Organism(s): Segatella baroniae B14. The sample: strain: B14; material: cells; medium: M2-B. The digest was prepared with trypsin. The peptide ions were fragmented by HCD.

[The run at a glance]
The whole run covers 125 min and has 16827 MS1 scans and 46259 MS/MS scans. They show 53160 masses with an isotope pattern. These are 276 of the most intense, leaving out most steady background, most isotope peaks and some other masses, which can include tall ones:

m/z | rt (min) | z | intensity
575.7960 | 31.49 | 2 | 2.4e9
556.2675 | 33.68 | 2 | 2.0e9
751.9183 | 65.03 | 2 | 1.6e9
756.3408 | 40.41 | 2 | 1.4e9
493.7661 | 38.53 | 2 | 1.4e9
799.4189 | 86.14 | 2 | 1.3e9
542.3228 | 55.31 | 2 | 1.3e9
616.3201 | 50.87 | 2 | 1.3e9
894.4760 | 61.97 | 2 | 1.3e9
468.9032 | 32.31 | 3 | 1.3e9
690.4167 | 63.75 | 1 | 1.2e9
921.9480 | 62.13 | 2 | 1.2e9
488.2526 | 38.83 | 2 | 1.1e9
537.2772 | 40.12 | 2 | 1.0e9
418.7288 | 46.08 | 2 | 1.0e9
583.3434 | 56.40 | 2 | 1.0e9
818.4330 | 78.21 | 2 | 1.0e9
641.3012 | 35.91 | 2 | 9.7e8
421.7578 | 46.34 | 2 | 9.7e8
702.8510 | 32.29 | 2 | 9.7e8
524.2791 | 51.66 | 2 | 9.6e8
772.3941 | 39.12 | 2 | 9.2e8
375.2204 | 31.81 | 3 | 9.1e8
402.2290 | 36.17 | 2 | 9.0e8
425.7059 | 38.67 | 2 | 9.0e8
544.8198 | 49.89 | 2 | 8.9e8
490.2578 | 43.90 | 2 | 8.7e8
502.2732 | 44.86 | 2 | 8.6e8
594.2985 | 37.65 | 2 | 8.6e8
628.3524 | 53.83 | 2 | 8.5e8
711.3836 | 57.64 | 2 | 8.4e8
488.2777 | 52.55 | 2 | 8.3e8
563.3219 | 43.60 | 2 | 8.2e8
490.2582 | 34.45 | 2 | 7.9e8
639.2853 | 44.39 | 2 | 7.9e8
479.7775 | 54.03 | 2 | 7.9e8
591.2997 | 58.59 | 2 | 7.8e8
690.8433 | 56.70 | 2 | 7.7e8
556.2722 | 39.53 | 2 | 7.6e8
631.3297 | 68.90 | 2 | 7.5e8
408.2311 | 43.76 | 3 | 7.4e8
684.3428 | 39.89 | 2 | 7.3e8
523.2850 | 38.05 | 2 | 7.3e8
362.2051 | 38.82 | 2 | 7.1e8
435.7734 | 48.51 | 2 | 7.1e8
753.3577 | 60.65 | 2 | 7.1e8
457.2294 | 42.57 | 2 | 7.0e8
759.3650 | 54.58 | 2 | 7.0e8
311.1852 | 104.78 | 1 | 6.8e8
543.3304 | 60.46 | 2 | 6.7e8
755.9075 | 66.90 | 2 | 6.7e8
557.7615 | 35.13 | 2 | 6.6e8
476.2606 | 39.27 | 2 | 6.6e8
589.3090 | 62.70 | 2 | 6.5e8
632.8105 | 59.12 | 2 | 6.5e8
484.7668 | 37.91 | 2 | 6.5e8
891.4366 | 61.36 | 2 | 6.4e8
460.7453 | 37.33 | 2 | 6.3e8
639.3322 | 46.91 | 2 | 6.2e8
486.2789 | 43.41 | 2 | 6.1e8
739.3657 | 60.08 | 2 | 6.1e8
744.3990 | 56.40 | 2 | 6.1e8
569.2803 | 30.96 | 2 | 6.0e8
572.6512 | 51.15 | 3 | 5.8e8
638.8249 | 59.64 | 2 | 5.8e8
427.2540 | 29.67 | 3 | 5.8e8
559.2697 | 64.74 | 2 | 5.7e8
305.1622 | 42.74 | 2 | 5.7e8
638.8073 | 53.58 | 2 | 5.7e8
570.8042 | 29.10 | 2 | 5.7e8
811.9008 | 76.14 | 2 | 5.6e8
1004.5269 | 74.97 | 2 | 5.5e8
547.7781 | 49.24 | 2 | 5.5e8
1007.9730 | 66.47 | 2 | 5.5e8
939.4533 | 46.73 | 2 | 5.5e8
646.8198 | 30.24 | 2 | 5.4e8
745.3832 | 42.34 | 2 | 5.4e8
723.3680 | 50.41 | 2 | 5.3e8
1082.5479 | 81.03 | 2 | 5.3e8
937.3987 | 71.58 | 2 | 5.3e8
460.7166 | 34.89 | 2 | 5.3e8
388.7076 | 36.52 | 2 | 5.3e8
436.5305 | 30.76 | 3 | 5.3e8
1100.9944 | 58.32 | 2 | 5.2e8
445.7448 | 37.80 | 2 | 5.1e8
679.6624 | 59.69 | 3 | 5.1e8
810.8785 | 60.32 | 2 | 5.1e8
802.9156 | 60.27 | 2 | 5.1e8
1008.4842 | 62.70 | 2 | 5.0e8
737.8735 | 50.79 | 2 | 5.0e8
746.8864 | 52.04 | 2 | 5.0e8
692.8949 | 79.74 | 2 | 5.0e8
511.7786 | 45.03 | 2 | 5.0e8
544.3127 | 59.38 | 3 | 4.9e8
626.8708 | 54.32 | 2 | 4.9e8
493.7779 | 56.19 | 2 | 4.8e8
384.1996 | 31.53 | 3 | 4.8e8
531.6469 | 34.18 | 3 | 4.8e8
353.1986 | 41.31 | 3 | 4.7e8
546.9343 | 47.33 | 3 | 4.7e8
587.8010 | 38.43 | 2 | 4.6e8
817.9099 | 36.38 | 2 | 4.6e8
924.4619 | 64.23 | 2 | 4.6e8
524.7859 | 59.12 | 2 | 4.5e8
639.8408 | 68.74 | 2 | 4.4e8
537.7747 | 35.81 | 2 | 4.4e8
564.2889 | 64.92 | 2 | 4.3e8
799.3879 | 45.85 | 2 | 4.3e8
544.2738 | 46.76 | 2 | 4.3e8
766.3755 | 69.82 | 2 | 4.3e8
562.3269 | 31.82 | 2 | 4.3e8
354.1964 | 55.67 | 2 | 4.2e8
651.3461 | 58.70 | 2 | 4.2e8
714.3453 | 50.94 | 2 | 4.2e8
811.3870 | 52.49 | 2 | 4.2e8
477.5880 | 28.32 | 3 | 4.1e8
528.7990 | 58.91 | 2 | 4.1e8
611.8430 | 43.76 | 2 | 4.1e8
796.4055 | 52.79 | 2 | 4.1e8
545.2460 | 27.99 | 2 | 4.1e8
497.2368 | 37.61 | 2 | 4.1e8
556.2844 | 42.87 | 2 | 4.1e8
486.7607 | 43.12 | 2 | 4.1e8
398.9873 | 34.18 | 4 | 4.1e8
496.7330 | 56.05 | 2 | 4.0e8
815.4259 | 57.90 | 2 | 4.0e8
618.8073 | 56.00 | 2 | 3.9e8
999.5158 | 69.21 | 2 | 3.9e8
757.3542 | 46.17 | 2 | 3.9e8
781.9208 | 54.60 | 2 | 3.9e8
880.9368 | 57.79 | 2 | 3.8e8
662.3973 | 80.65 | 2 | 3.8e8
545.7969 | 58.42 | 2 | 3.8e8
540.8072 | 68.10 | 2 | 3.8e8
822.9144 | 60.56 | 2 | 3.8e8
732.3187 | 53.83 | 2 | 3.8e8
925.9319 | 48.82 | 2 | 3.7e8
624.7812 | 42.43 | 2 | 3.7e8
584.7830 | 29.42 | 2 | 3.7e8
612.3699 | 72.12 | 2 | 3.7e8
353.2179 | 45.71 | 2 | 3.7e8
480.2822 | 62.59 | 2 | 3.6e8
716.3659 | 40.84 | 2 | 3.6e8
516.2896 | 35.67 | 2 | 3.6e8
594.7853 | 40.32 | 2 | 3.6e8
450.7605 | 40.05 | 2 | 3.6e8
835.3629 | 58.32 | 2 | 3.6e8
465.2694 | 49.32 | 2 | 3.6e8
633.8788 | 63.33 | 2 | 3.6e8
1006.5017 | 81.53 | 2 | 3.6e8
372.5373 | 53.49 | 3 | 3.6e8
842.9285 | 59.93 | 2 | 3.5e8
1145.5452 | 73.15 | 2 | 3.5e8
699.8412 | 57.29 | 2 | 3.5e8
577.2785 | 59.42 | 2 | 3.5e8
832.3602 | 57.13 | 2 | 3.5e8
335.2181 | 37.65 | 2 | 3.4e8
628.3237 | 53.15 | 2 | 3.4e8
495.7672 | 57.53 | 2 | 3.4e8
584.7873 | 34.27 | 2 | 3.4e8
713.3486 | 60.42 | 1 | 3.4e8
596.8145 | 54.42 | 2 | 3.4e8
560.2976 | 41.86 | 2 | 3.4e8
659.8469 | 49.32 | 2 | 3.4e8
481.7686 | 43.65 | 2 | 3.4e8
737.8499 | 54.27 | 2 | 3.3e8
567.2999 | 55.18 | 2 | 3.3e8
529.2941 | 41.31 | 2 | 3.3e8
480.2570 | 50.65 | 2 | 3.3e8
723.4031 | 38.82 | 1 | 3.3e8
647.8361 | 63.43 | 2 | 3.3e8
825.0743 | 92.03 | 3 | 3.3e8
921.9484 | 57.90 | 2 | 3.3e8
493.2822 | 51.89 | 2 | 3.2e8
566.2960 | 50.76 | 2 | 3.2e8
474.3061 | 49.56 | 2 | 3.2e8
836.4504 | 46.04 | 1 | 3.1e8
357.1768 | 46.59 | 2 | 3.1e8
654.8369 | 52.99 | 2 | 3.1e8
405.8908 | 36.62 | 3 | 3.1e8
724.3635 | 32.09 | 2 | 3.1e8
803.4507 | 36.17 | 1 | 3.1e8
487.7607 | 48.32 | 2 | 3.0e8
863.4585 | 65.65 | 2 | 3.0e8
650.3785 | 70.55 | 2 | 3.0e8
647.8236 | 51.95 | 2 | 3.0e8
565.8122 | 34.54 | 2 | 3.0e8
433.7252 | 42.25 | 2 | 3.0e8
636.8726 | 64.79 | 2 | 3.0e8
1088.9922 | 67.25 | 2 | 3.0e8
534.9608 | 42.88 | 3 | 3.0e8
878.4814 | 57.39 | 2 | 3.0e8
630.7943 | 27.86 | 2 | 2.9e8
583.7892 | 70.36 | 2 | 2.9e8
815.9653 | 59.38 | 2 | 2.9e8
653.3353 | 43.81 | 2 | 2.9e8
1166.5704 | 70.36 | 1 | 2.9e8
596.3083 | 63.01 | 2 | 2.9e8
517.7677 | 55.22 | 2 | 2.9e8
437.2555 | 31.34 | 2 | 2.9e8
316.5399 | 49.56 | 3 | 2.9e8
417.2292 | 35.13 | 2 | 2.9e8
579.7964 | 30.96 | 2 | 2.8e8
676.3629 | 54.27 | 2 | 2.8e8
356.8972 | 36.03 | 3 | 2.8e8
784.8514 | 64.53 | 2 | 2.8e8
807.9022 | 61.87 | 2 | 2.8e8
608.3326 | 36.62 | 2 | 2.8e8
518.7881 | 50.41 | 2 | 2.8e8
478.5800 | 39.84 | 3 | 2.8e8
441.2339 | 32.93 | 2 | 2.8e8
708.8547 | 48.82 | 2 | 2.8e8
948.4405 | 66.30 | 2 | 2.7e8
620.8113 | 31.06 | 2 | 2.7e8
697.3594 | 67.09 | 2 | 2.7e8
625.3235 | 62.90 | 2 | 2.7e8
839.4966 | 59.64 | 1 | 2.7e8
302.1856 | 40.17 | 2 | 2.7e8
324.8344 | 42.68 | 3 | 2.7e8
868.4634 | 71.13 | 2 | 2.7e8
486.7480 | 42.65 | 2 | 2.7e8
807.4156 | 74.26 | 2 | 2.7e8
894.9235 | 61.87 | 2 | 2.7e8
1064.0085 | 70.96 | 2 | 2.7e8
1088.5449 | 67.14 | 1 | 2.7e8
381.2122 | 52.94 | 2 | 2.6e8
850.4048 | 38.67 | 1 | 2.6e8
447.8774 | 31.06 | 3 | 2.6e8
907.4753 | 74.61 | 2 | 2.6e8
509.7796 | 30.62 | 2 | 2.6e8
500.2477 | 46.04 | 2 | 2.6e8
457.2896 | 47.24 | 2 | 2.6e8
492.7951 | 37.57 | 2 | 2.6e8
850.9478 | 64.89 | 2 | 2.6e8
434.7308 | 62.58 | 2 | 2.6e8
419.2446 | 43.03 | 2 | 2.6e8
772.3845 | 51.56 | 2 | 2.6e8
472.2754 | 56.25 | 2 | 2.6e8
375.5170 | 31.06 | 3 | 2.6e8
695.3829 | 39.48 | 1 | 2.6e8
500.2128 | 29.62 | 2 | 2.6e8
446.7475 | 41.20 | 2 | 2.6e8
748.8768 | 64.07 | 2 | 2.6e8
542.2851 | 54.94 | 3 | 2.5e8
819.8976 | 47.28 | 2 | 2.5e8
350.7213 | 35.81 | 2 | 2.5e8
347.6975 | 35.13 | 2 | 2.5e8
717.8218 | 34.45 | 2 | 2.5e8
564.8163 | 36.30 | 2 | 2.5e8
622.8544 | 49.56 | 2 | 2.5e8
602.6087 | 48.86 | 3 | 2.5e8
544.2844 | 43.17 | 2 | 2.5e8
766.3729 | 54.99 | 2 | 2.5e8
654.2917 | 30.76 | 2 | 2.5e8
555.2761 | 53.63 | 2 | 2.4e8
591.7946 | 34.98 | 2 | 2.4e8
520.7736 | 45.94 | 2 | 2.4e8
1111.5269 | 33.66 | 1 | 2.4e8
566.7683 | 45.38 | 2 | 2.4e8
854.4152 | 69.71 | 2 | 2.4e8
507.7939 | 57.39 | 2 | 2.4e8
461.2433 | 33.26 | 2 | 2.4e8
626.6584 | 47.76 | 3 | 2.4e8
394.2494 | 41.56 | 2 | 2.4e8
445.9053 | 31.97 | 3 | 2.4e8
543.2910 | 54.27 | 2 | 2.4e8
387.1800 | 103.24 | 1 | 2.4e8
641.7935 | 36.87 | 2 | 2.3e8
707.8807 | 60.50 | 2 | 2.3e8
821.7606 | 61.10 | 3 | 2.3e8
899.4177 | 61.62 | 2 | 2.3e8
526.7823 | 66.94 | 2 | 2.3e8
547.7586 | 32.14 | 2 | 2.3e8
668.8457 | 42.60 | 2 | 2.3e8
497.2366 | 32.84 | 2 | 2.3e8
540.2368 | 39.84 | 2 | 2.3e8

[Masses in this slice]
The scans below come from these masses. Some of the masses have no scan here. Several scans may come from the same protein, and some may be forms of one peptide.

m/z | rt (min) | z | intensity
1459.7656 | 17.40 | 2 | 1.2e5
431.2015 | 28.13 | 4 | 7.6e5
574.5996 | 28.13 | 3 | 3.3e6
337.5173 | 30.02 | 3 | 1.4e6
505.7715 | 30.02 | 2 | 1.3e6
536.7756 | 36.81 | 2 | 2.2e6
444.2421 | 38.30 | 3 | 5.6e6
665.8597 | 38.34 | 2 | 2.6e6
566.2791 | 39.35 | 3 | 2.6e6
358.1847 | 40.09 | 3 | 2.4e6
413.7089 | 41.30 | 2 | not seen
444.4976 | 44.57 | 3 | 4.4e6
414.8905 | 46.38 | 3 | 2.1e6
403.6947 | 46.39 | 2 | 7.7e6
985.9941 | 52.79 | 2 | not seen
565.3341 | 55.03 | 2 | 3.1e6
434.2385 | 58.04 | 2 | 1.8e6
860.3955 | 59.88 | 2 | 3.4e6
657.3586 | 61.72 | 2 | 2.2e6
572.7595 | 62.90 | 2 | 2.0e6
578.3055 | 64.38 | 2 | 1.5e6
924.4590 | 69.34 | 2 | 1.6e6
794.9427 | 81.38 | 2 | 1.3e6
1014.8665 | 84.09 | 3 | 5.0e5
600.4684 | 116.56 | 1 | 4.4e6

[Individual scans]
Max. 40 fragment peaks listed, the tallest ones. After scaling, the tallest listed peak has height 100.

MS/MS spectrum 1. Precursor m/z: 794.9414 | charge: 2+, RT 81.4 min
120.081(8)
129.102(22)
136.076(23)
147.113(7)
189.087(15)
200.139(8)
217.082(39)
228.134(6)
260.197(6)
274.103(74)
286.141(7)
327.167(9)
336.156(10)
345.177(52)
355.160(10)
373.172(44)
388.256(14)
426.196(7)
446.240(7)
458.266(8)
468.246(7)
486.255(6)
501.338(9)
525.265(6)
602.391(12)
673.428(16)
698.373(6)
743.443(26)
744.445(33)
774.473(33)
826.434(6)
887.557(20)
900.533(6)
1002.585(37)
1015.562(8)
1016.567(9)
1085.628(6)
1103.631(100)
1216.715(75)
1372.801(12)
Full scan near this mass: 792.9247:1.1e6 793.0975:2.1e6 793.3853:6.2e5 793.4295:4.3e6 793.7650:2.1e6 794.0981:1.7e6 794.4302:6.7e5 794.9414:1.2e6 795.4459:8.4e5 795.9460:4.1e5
Ion assignments: 147.113 y1; 260.197 y2; 388.256 y4; 501.338 y5; 602.391 y6; 673.428 y7; 774.473 y8; 887.557 y9; 1002.585 y10; 1103.631 y11; 1216.715 y12; 1372.801 y14; 217.082 b2; 274.103 b3; 373.172 b4; 486.255 b5; 129.102 y1-H2O; 1085.628 y11-H2O; 355.160 b4-H2O; 468.246 b5-H2O; 189.087 a2; 345.177 a4; 286.141 int EGV
Call: SEGVITDLTATLGAIK, probability 99%

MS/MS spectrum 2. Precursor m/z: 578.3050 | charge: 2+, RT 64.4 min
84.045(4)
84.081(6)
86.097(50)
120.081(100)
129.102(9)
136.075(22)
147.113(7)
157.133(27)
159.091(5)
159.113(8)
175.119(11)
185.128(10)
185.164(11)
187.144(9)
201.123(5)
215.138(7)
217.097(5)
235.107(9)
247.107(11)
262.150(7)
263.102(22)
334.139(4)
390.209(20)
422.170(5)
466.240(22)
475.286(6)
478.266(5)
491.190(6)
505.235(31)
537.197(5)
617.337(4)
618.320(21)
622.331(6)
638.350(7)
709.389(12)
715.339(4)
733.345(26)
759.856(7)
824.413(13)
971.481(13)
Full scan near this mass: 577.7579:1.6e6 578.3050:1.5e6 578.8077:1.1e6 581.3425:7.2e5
Ion assignments: 147.113 y1; 475.286 y4; 638.350 y5; 709.389 y6; 824.413 y7; 971.481 y8; 185.128 b2; 129.102 y1-H2O; 157.133 a2; 235.107 int AY; 263.102 int FD; 334.139 int FDA; 84.081 K-NH3 immonium; 86.097 L/I immonium; 120.081 F immonium; 136.075 Y immonium
Call: ALFDAYTNLK, probability 99%

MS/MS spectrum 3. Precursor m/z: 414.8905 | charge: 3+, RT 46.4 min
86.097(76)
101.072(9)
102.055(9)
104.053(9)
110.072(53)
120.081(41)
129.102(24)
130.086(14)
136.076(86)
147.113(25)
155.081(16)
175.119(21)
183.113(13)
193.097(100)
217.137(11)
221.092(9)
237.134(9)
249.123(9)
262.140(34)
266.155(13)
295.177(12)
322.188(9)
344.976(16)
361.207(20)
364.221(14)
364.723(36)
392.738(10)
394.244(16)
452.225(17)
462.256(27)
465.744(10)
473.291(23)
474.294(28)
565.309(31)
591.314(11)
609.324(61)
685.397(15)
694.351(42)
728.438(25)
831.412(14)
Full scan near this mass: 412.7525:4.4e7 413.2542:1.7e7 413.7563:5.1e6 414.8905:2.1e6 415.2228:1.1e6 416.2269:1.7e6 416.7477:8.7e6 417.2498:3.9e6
Ion assignments: 175.119 y1; 452.225 y3; 565.309 y4; 694.351 y5; 831.412 y6; 465.744 y7 2+; 295.177 b3-H2O; 394.244 b4-H2O; 266.155 b5-H2O 2+; 101.072 a1; 86.097 L/I immonium; 102.055 E immonium; 110.072 H immonium; 136.076 Y immonium
Call: QALVHELNYR, probability 98%

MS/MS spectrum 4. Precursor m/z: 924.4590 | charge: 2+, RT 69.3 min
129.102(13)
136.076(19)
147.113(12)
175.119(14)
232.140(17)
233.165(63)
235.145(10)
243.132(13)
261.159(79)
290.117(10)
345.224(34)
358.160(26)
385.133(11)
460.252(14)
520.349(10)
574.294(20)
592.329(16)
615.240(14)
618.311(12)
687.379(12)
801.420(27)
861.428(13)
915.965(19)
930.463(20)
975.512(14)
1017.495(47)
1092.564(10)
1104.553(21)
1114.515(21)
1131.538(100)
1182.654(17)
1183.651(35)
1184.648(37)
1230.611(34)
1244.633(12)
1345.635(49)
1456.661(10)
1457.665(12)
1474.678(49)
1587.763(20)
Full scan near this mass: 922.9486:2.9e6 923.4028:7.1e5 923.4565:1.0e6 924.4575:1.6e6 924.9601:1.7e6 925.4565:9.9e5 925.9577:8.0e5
Ion assignments: 175.119 y1; 232.140 y2; 345.224 y3; 460.252 y4; 574.294 y5; 687.379 y6; 801.420 y7; 930.463 y8; 1017.495 y9; 1131.538 y10; 1230.611 y11; 1345.635 y12; 1474.678 y13; 1587.763 y14; 261.159 b2; 618.311 b5; 1114.515 y10-NH3; 1456.661 y13-H2O; 233.165 a2; 243.132 int IE; 358.160 int IED; 1457.665 y13-H2O isotope
Call: LFIEDVNSENLNDLGR, probability 99%

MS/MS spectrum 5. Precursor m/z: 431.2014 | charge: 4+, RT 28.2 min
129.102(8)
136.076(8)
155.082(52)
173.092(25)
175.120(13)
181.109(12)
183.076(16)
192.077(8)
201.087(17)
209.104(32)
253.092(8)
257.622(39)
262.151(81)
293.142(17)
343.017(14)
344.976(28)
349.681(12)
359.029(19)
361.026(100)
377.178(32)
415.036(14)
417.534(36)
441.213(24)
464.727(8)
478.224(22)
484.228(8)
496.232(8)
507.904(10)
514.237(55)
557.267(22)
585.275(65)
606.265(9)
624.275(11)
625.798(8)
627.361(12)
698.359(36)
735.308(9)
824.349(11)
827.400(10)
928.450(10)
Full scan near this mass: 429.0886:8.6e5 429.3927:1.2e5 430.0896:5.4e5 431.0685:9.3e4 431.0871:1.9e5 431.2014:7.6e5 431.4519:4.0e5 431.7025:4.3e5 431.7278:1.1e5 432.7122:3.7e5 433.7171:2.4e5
Ion assignments: 175.120 y1; 262.151 y2; 377.178 y3; 514.237 y4; 257.622 y4 2+; 585.275 y5; 293.142 y5 2+; 698.359 y6; 349.681 y6 2+; 827.400 y7; 928.450 y8; 464.727 y8 2+; 557.267 y10 2+; 625.798 y11 2+; 417.534 y11 3+; 441.213 y12 3+; 484.228 y13 3+; 507.904 y14 3+; 201.087 b2; 496.232 y4-H2O; 183.076 b2-H2O; 173.092 a2; 181.109 int AH-CO; 209.104 int AH; 253.092 int HD
Call: EAAEAHANTELAHDSR, probability 99%

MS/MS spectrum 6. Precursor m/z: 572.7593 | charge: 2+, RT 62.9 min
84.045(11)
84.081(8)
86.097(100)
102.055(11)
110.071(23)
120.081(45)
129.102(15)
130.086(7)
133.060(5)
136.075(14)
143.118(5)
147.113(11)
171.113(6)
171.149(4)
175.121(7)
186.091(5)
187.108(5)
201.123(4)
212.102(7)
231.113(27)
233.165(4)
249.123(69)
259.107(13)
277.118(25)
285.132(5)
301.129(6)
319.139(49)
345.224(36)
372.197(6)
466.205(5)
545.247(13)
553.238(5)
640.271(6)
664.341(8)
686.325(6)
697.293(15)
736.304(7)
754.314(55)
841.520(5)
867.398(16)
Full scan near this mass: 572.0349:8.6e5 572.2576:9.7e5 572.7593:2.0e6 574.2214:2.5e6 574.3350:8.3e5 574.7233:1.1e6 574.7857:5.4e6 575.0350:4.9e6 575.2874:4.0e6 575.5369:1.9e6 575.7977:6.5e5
Ion assignments: 319.139 y2; 466.205 y3; 553.238 y4; 640.271 y5; 697.293 y6; 754.314 y7; 867.398 y8; 277.118 b2; 301.129 y2-H2O; 736.304 y7-H2O; 259.107 b2-H2O; 102.055 a1; 249.123 a2; 143.118 int LG-CO; 171.113 int LG; 285.132 int FH; 84.045 E-H2O immonium; 86.097 L/I immonium; 110.071 H immonium; 120.081 F immonium; 136.075 Y immonium
Call: EFLGGSSFHY with an M+1 precursor, probability 99%

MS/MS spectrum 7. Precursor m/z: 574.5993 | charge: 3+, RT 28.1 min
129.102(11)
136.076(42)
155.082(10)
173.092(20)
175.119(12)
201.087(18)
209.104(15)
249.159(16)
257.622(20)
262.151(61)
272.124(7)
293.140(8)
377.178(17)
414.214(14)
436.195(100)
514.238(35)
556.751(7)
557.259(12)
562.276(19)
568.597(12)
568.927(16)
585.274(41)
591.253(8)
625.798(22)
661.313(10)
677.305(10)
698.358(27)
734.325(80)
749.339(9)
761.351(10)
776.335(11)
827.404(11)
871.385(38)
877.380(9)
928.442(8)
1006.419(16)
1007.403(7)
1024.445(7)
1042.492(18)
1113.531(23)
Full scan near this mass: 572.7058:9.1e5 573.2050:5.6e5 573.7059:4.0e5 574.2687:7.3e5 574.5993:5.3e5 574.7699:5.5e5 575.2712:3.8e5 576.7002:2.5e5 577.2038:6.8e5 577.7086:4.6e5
Same neutral mass as scan 5, in a different charge state and at about the same time. The peaks in common include that scan's y4 2+, y5, y5 2+, y6, y7, y8, y10 2+ and y11 2+.
Ion assignments: 175.119 y1; 262.151 y2; 377.178 y3; 514.238 y4; 257.622 y4 2+; 585.274 y5; 293.140 y5 2+; 698.358 y6; 827.404 y7; 928.442 y8; 1042.492 y9; 1113.531 y10; 557.259 y10 2+; 625.798 y11 2+; 661.313 y12 2+; 761.351 y14 2+; 201.087 b2; 272.124 b3; 1024.445 b10; 591.253 b6-H2O; 776.335 b8-H2O; 877.380 b9-H2O; 1006.419 b10-H2O; 1007.403 b10-NH3; 173.092 a2; 568.597 parent-H2O 3+; 568.927 parent-NH3 3+; 209.104 int AH
Call: EAAEAHANTELAHDSR, probability 99%

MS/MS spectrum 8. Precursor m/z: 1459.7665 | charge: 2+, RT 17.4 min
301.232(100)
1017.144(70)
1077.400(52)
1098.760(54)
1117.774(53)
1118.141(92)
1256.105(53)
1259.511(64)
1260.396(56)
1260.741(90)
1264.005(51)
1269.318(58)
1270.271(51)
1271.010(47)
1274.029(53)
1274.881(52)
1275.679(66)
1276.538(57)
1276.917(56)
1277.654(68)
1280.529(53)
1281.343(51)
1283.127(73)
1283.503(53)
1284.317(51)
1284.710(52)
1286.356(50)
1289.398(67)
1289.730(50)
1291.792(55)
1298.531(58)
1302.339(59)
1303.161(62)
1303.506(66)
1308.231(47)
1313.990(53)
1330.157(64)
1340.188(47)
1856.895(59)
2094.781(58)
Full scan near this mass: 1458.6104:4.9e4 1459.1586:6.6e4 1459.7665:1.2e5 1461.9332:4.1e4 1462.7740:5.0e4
Ion assignments: no ion series assigned
Call: not identified

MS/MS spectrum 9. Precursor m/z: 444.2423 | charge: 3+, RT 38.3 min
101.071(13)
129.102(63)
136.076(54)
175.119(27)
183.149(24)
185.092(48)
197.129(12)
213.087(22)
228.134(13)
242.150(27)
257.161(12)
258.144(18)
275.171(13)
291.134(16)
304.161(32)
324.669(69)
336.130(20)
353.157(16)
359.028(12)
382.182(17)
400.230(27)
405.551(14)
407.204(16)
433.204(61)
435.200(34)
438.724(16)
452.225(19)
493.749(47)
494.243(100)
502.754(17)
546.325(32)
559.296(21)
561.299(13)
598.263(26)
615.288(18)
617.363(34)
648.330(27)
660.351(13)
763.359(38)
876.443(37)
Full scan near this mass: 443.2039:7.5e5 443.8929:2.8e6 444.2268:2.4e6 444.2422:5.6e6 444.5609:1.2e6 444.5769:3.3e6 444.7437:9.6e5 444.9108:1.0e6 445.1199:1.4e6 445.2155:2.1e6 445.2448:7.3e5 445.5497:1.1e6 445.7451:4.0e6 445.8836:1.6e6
Ion assignments: 275.171 y2; 546.325 y5; 617.363 y6; 353.157 b3; 452.225 b4; 615.288 b5; 129.102 y1-H2O; 257.161 y2-H2O; 258.144 y2-NH3; 336.130 b3-NH3; 435.200 b4-NH3; 598.263 b5-NH3; 101.071 a1; 136.076 Y immonium
Call: QSHVYVATGLQK, probability 99%
Probably mixed in: DPIQLDSKEER/3 at m/z 443.89, with 175.119 y1; 213.087 b2; 304.161 y2; 433.204 y3; 561.299 y4; 648.330 y5; 763.359 y6; 876.443 y7

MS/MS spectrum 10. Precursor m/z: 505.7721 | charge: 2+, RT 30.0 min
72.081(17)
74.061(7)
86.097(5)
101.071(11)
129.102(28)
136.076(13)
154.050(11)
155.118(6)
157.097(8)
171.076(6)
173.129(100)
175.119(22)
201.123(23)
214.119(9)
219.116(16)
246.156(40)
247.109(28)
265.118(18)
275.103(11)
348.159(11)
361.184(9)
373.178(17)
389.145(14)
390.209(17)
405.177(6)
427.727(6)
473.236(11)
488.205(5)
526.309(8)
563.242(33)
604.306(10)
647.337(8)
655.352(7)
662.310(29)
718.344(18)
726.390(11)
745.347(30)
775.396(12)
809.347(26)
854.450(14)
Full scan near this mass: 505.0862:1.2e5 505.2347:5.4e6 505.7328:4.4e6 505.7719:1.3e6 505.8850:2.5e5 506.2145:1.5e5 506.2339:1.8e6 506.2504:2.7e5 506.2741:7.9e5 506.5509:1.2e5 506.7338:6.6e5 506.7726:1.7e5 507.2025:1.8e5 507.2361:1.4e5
Ion assignments: 175.119 y1; 526.309 y4; 655.352 y5; 726.390 y6; 854.450 y8; 427.727 y8 2+; 157.097 b2; 214.119 b3; 390.209 y7-H2O 2+; 129.102 a2; 72.081 V immonium; 74.061 T immonium; 86.097 L/I immonium
Call: GVGAAETIHR, probability 99%
Probably mixed in: TVM(ox)VSDDAR/2 at m/z 505.23, with 201.123 b2; 246.156 y2; 348.159 b3; 361.184 y3; 563.242 y5; 662.310 y6; 809.347 y7

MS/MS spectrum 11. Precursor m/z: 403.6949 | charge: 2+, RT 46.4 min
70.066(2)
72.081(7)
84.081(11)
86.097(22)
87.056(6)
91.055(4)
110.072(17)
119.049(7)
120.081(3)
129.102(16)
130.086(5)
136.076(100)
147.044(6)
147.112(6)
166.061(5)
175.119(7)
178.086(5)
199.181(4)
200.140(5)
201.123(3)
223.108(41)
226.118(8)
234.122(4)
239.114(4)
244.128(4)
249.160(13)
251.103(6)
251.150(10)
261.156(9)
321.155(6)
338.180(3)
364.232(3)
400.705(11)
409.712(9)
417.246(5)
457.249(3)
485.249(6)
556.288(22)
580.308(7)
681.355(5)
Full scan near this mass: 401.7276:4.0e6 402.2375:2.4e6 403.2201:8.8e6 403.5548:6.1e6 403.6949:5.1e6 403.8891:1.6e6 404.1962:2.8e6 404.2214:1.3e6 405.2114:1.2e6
Ion assignments: no ion series assigned
Call: unknown

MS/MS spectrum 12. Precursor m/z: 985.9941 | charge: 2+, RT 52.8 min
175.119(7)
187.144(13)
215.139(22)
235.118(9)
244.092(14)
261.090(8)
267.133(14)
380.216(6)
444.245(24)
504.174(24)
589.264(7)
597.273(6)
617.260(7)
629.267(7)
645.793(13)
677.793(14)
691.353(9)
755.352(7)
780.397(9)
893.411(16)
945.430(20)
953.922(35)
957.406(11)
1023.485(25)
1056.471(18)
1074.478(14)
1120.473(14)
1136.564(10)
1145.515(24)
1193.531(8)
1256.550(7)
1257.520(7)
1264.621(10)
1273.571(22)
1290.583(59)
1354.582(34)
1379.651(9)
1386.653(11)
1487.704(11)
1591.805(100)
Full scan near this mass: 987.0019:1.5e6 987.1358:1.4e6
Ion assignments: 175.119 y1; 945.430 y8; 1074.478 y9; 1145.515 y10; 1273.571 y11; 1386.653 y12; 1487.704 y13; 1056.471 y9-H2O; 1256.550 y11-NH3
Call: LIEGATLQAEGNENLNER, probability 90%

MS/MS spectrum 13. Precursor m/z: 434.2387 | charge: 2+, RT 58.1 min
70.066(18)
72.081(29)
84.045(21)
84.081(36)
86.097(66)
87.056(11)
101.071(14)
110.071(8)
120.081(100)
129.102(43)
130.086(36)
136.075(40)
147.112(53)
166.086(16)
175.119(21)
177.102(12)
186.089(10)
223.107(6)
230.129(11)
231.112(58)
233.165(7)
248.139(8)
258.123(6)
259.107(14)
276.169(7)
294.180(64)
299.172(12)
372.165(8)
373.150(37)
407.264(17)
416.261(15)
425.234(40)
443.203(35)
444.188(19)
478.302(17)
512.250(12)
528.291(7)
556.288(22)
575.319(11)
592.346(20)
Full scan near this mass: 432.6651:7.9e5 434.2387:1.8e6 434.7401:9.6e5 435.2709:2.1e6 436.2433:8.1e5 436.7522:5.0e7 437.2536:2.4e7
Ion assignments: 147.112 y1; 294.180 y2; 407.264 y3; 478.302 y4; 592.346 y5; 129.102 y1-H2O; 130.086 y1-NH3; 276.169 y2-H2O; 575.319 y5-NH3; 258.123 b2-H2O; 259.107 b2-NH3; 372.165 b3-H2O; 373.150 b3-NH3; 443.203 b4-H2O; 444.188 b4-NH3; 556.288 b5-H2O; 101.071 a1; 248.139 a2; 425.234 parent-H2O 2+; 186.089 int NA; 299.172 int NAL; 84.045 Q-NH3 immonium; 84.081 K-NH3 immonium; 86.097 L/I immonium; 87.056 N immonium; 120.081 F immonium
Call: QFNALFK, probability 99%

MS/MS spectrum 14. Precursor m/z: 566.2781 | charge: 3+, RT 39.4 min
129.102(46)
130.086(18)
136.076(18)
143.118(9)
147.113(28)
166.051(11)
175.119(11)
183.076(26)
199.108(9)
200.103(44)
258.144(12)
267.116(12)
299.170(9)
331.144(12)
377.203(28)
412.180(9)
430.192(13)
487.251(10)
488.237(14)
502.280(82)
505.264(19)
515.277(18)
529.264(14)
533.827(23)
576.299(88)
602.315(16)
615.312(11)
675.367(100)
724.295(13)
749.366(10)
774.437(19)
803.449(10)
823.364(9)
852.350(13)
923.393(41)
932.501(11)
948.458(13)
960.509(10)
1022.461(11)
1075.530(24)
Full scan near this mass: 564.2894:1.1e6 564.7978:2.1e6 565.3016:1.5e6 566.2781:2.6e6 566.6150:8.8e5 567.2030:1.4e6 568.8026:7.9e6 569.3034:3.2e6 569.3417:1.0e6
Ion assignments: 147.113 y1; 377.203 y3; 505.264 y4; 576.299 y5; 675.367 y6; 774.437 y7; 960.509 y9; 1075.530 y10; 602.315 y11 2+; 749.366 y13 2+; 200.103 b2; 331.144 b3; 852.350 b7; 923.393 b8; 1022.461 b9; 129.102 y1-H2O; 130.086 y1-NH3; 258.144 y2-H2O; 487.251 y4-H2O; 488.237 y4-NH3; 529.264 y10-H2O 2+; 183.076 b2-NH3; 299.170 int VAQ; 430.192 int KDDA; 136.076 Y immonium
Call: AQMYKDDAVVAQTEK, probability 99%

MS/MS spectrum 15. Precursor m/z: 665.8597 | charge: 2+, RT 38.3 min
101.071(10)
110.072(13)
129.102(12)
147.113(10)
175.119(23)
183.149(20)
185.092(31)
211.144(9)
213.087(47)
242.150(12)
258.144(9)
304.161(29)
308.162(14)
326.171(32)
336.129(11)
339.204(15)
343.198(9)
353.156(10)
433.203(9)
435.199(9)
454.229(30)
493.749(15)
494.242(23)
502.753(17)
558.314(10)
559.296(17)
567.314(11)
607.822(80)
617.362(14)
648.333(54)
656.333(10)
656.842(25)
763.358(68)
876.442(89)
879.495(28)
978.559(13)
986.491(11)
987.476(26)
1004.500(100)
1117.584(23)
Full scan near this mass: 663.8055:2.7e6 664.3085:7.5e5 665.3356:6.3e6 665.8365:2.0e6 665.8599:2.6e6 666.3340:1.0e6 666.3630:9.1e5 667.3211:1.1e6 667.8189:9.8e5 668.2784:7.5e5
Ion assignments: 147.113 y1; 617.362 y6; 879.495 y8; 978.559 y9; 558.314 y10 2+; 353.156 b3; 129.102 y1-H2O; 258.144 y2-NH3; 336.129 b3-NH3; 435.199 b4-NH3; 101.071 a1; 110.072 H immonium
Call: QSHVYVATGLQK, probability 90%
Probably mixed in: DPIQLDSKEER/2 at m/z 665.34, with 175.119 y1; 213.087 b2; 304.161 y2; 326.171 b3; 433.203 y3; 454.229 b4; 567.314 b5; 648.333 y5; 763.358 y6; 876.442 y7; 1004.500 y8; 1117.584 y9

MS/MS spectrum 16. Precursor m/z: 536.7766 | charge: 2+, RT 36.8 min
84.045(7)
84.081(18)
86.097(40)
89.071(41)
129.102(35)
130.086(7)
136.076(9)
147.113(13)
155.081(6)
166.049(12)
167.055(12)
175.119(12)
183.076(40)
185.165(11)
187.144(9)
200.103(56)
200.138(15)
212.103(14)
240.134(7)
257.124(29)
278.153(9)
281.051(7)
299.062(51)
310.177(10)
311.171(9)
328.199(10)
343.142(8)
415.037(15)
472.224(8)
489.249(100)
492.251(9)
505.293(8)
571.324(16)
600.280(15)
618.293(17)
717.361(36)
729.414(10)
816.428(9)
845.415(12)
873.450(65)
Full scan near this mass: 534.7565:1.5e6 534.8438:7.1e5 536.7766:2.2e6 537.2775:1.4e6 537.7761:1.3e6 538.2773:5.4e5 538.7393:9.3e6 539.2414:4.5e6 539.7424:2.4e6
Ion assignments: 147.113 y1; 278.153 y2; 489.249 y4; 618.293 y5; 717.361 y6; 816.428 y7; 873.450 y8; 200.103 b2; 257.124 b3; 129.102 y1-H2O; 130.086 y1-NH3; 472.224 y4-NH3; 600.280 y5-H2O; 492.251 y9-H2O 2+; 183.076 b2-NH3; 212.103 int PN; 343.142 int PNM; 84.045 E-H2O immonium; 84.081 K-NH3 immonium
Call: AQGVVEPNMK, probability 99%

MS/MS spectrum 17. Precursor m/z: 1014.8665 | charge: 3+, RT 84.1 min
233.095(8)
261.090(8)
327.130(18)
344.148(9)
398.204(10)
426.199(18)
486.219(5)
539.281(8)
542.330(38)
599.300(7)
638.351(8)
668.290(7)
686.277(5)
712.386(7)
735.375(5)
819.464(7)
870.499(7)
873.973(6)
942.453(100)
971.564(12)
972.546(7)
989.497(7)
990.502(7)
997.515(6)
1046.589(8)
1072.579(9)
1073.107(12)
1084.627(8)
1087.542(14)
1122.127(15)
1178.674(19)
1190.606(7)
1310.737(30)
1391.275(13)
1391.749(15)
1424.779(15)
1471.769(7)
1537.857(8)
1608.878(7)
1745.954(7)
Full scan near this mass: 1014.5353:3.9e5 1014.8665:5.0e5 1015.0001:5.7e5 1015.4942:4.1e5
Ion assignments: 542.330 y5; 870.499 y8; 971.564 y9; 1084.627 y10; 1310.737 y12; 1424.779 y13; 1537.857 y14; 1608.878 y15; 1745.954 y16; 1072.579 y20 2+; 1122.127 y21 2+; 1178.674 y22 2+; 1391.275 y26 2+; 261.090 b2; 686.277 b6; 997.515 b9; 233.095 a2; 327.130 int PDN; 426.199 int PDNV; 539.281 int PDNVL; 638.351 int PDNVLV
Call: MEPDNVLVVEGIHALNPELTSQIPNALK with an M+1 precursor, probability 90% / MEPDN(deam)VLVVEGIHALNPELTSQIPNALK, probability 10%
A deamidated peptide is hard to tell from a heavier isotope of the unmodified one.

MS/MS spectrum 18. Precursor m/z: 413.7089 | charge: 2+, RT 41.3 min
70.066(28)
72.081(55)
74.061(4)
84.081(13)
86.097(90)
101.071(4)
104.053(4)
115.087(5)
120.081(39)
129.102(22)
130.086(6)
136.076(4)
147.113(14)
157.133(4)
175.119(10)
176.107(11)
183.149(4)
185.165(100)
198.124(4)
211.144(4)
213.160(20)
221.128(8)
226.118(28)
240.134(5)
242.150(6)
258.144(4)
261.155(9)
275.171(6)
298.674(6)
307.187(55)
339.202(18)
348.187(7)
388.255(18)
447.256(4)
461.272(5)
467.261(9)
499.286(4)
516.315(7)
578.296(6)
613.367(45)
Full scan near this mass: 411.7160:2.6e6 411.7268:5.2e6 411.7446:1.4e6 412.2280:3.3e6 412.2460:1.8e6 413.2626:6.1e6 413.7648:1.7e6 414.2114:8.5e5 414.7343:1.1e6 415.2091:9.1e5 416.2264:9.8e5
Ion assignments: 147.113 y1; 261.155 y2; 447.256 y4; 578.296 y5; 129.102 y1-H2O; 130.086 y1-NH3; 221.128 a2; 72.081 V immonium; 74.061 T immonium; 84.081 K-NH3 immonium; 104.053 M immonium; 120.081 F immonium
Call: FTMSVNK, probability 98%

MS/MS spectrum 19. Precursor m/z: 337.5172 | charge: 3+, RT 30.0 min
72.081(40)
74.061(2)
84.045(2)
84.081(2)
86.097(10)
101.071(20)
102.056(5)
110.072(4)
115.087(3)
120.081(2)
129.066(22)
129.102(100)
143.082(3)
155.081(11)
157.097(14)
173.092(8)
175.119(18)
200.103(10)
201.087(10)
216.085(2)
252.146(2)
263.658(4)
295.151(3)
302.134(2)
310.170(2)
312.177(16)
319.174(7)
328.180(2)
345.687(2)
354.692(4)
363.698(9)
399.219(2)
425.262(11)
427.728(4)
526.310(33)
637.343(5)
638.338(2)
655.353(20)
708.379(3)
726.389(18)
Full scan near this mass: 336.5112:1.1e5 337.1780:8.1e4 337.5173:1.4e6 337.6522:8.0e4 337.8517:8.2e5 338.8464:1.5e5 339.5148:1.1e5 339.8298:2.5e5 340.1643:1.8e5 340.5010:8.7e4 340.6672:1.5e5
The same neutral mass as scan 10, in a different charge state and at about the same time. Recurring here: scan 10's b2, y1, y4, y5, y6 and y8 2+.
Ion assignments: 175.119 y1; 312.177 y2; 425.262 y3; 526.310 y4; 263.658 y4 2+; 655.353 y5; 328.180 y5 2+; 726.389 y6; 363.698 y6 2+; 399.219 y7 2+; 427.728 y8 2+; 157.097 b2; 295.151 y2-NH3; 637.343 y5-H2O; 319.174 y5-H2O 2+; 708.379 y6-H2O; 354.692 y6-H2O 2+; 129.102 a2; 101.071 int GA-CO; 115.087 int AA-CO; 129.066 int GA; 143.082 int AA; 173.092 int AE-CO; 200.103 int GAA; 201.087 int AE; 302.134 int AET; 72.081 V immonium; 74.061 T immonium; 84.045 E-H2O immonium; 86.097 L/I immonium; 102.056 E immonium; 110.072 H immonium
Call: GVGAAETIHR, probability 99%

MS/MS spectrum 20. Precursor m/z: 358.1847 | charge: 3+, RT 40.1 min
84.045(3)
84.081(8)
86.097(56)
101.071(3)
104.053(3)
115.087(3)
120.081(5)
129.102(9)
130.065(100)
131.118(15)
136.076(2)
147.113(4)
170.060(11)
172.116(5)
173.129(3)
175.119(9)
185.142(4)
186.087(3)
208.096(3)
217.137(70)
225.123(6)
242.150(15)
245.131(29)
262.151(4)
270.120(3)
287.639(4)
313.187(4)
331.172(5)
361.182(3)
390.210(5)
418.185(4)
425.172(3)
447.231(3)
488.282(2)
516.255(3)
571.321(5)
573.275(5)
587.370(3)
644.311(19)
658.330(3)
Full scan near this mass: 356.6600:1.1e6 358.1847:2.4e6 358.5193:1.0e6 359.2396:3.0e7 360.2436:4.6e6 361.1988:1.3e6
Ion assignments: 147.113 y1; 245.131 y4 2+; 129.102 y1-H2O; 84.045 E-H2O immonium; 84.081 K-NH3 immonium; 101.071 Q immonium; 104.053 M immonium
Call: AQGVVEPNMK, probability 60% / other, probability 40%

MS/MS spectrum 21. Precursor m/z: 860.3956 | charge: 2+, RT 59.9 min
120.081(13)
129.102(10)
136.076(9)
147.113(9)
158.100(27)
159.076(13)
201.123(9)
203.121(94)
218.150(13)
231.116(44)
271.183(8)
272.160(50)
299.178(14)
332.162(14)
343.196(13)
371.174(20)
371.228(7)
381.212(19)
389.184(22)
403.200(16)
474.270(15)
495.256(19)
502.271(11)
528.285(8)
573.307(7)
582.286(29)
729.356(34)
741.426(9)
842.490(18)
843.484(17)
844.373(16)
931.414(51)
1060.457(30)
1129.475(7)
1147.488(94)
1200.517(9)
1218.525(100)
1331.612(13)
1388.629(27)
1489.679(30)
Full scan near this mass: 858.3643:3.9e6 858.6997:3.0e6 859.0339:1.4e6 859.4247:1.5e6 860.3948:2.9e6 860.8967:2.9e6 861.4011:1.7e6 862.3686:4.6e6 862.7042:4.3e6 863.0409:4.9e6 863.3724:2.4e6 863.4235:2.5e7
Ion assignments: 147.113 y1; 218.150 y2; 381.212 y3; 495.256 y4; 582.286 y5; 729.356 y6; 931.414 y8; 1060.457 y9; 1147.488 y10; 1218.525 y11; 1331.612 y12; 1388.629 y13; 1489.679 y14; 231.116 b2; 332.162 b3; 389.184 b4; 502.271 b5; 573.307 b6; 129.102 y1-H2O; 201.123 y2-NH3; 1129.475 y10-H2O; 1200.517 y11-H2O; 371.174 b4-H2O; 203.121 a2; 474.270 a5; 159.076 int TG; 272.160 int TGL; 343.196 int TGLA; 371.228 int VTGL; 120.081 F immonium; 136.076 Y immonium
Call: MVTGLASESDFSNYAK, probability 99%

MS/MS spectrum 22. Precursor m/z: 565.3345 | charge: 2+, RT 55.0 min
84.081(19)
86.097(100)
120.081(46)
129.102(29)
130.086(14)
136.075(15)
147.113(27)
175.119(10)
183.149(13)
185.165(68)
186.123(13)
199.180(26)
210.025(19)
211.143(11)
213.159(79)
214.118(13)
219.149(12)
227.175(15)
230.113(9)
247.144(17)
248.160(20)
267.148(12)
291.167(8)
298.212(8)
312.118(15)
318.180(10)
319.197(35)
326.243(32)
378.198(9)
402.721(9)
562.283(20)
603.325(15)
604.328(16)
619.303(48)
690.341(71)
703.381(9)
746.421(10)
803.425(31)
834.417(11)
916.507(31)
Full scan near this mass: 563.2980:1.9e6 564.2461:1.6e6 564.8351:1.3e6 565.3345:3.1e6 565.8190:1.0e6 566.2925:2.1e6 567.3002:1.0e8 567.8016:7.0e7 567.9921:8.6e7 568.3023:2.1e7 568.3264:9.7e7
Ion assignments: 147.113 y1; 291.167 y3; 378.198 y4; 562.283 y6; 619.303 y7; 690.341 y8; 803.425 y9; 916.507 y10; 213.159 b2; 326.243 b3; 129.102 y1-H2O; 130.086 y1-NH3; 186.123 y2-H2O; 185.165 a2; 199.180 int LL-CO; 227.175 int LL; 298.212 int LLA; 84.081 K-NH3 immonium; 86.097 L/I immonium
Call: LVLLAGPSSSGK with an M+1 precursor, probability 99%

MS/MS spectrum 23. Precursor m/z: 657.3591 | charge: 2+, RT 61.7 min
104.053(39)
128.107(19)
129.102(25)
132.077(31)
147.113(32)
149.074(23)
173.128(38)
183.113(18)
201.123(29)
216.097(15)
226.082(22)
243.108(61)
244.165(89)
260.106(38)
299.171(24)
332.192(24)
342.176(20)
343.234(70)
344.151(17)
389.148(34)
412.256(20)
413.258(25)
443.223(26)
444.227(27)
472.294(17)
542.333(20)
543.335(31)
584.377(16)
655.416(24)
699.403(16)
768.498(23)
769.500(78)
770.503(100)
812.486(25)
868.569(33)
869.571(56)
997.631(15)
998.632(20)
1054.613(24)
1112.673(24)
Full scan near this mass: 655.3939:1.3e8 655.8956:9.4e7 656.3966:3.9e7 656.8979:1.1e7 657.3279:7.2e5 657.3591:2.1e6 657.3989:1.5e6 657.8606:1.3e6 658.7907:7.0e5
Ion assignments: 147.113 y1; 343.234 y3; 584.377 y6; 699.403 y7; 812.486 y8; 1054.613 y10; 260.106 b2; 389.148 b3; 129.102 y1-H2O; 104.053 M immonium
Call: MQEIIDAGIPVK, probability 99%

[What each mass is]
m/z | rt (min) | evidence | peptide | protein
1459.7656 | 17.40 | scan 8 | unknown | -
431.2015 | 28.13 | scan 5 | EAAEAHANTELAHDSR | Uncharacterized protein (D8DWL3)
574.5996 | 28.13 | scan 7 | EAAEAHANTELAHDSR | Uncharacterized protein (D8DWL3)
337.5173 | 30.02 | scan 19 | GVGAAETIHR | Phosphoribulokinase family protein (D8DZS6)
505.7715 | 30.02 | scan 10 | GVGAAETIHR | Phosphoribulokinase family protein (D8DZS6)
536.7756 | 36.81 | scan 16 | AQGVVEPNMK | Uncharacterized protein (D8DWL3)
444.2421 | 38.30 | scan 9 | QSHVYVATGLQK | 5'-Nucleotidase domain protein (D8DYL7)
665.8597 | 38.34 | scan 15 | QSHVYVATGLQK | 5'-Nucleotidase domain protein (D8DYL7)
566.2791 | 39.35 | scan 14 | AQMYKDDAVVAQTEK | Uncharacterized protein (D8DWL3)
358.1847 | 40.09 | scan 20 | AQGVVEPNMK (uncertain) | Uncharacterized protein (D8DWL3), if the peptide is right
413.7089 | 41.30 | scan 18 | FTMSVNK | Uncharacterized protein (D8DU24)
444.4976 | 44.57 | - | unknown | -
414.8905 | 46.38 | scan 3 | QALVHELNYR | Uncharacterized protein (D8DWL3)
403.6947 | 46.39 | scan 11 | unknown | -
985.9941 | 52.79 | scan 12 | LIEGATLQAEGNENLNER | 5'-Nucleotidase domain protein (D8DYL7)
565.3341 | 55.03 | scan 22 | LVLLAGPSSSGK with an M+1 precursor | Phosphoribulokinase family protein (D8DZS6)
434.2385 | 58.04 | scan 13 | QFNALFK | Phosphoribulokinase family protein (D8DZS6)
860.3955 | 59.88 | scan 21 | MVTGLASESDFSNYAK | 5'-Nucleotidase domain protein (D8DYL7)
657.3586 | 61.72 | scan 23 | MQEIIDAGIPVK | Phosphoribulokinase family protein (D8DZS6)
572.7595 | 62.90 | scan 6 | EFLGGSSFHY with an M+1 precursor | Phosphoribulokinase family protein (D8DZS6)
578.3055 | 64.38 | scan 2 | ALFDAYTNLK | Uncharacterized protein (D8DU24)
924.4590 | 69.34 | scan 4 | LFIEDVNSENLNDLGR | Uncharacterized protein (D8DWL3)
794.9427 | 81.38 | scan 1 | SEGVITDLTATLGAIK | 5'-Nucleotidase domain protein (D8DYL7)
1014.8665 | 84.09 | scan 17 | MEPDNVLVVEGIHALNPELTSQIPNALK with an M+1 precursor | Phosphoribulokinase family protein (D8DZS6)
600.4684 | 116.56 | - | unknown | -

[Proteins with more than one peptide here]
- Scans 1, 9, 12, 15 and 21: 4 peptides of 5'-Nucleotidase domain protein (PBR_2275, D8DYL7, Segatella baroniae). These scans cover residues 104-115, 318-333 and 369-402 of its 498 residues.
- Scans 2 and 18: 2 peptides of Uncharacterized protein (PBR_1584, D8DU24, Segatella baroniae). These scans cover residues 216-222 and 254-263 of its 676 residues.
- Scans 3, 4, 5, 7, 14 and 16: 5 peptides of Uncharacterized protein (PBR_2047, D8DWL3, Segatella baroniae). These scans cover residues 68-83, 172-197, 268-282 and 349-358 of its 382 residues. Scan 20 may belong here too.
- Scans 6, 10, 13, 17, 19, 22 and 23: 6 peptides of Phosphoribulokinase family protein (PBR_0541, D8DZS6, Segatella baroniae). These scans cover residues 131-142, 293-304, 361-367, 392-419, 457-466 and 547-556 of its 556 residues.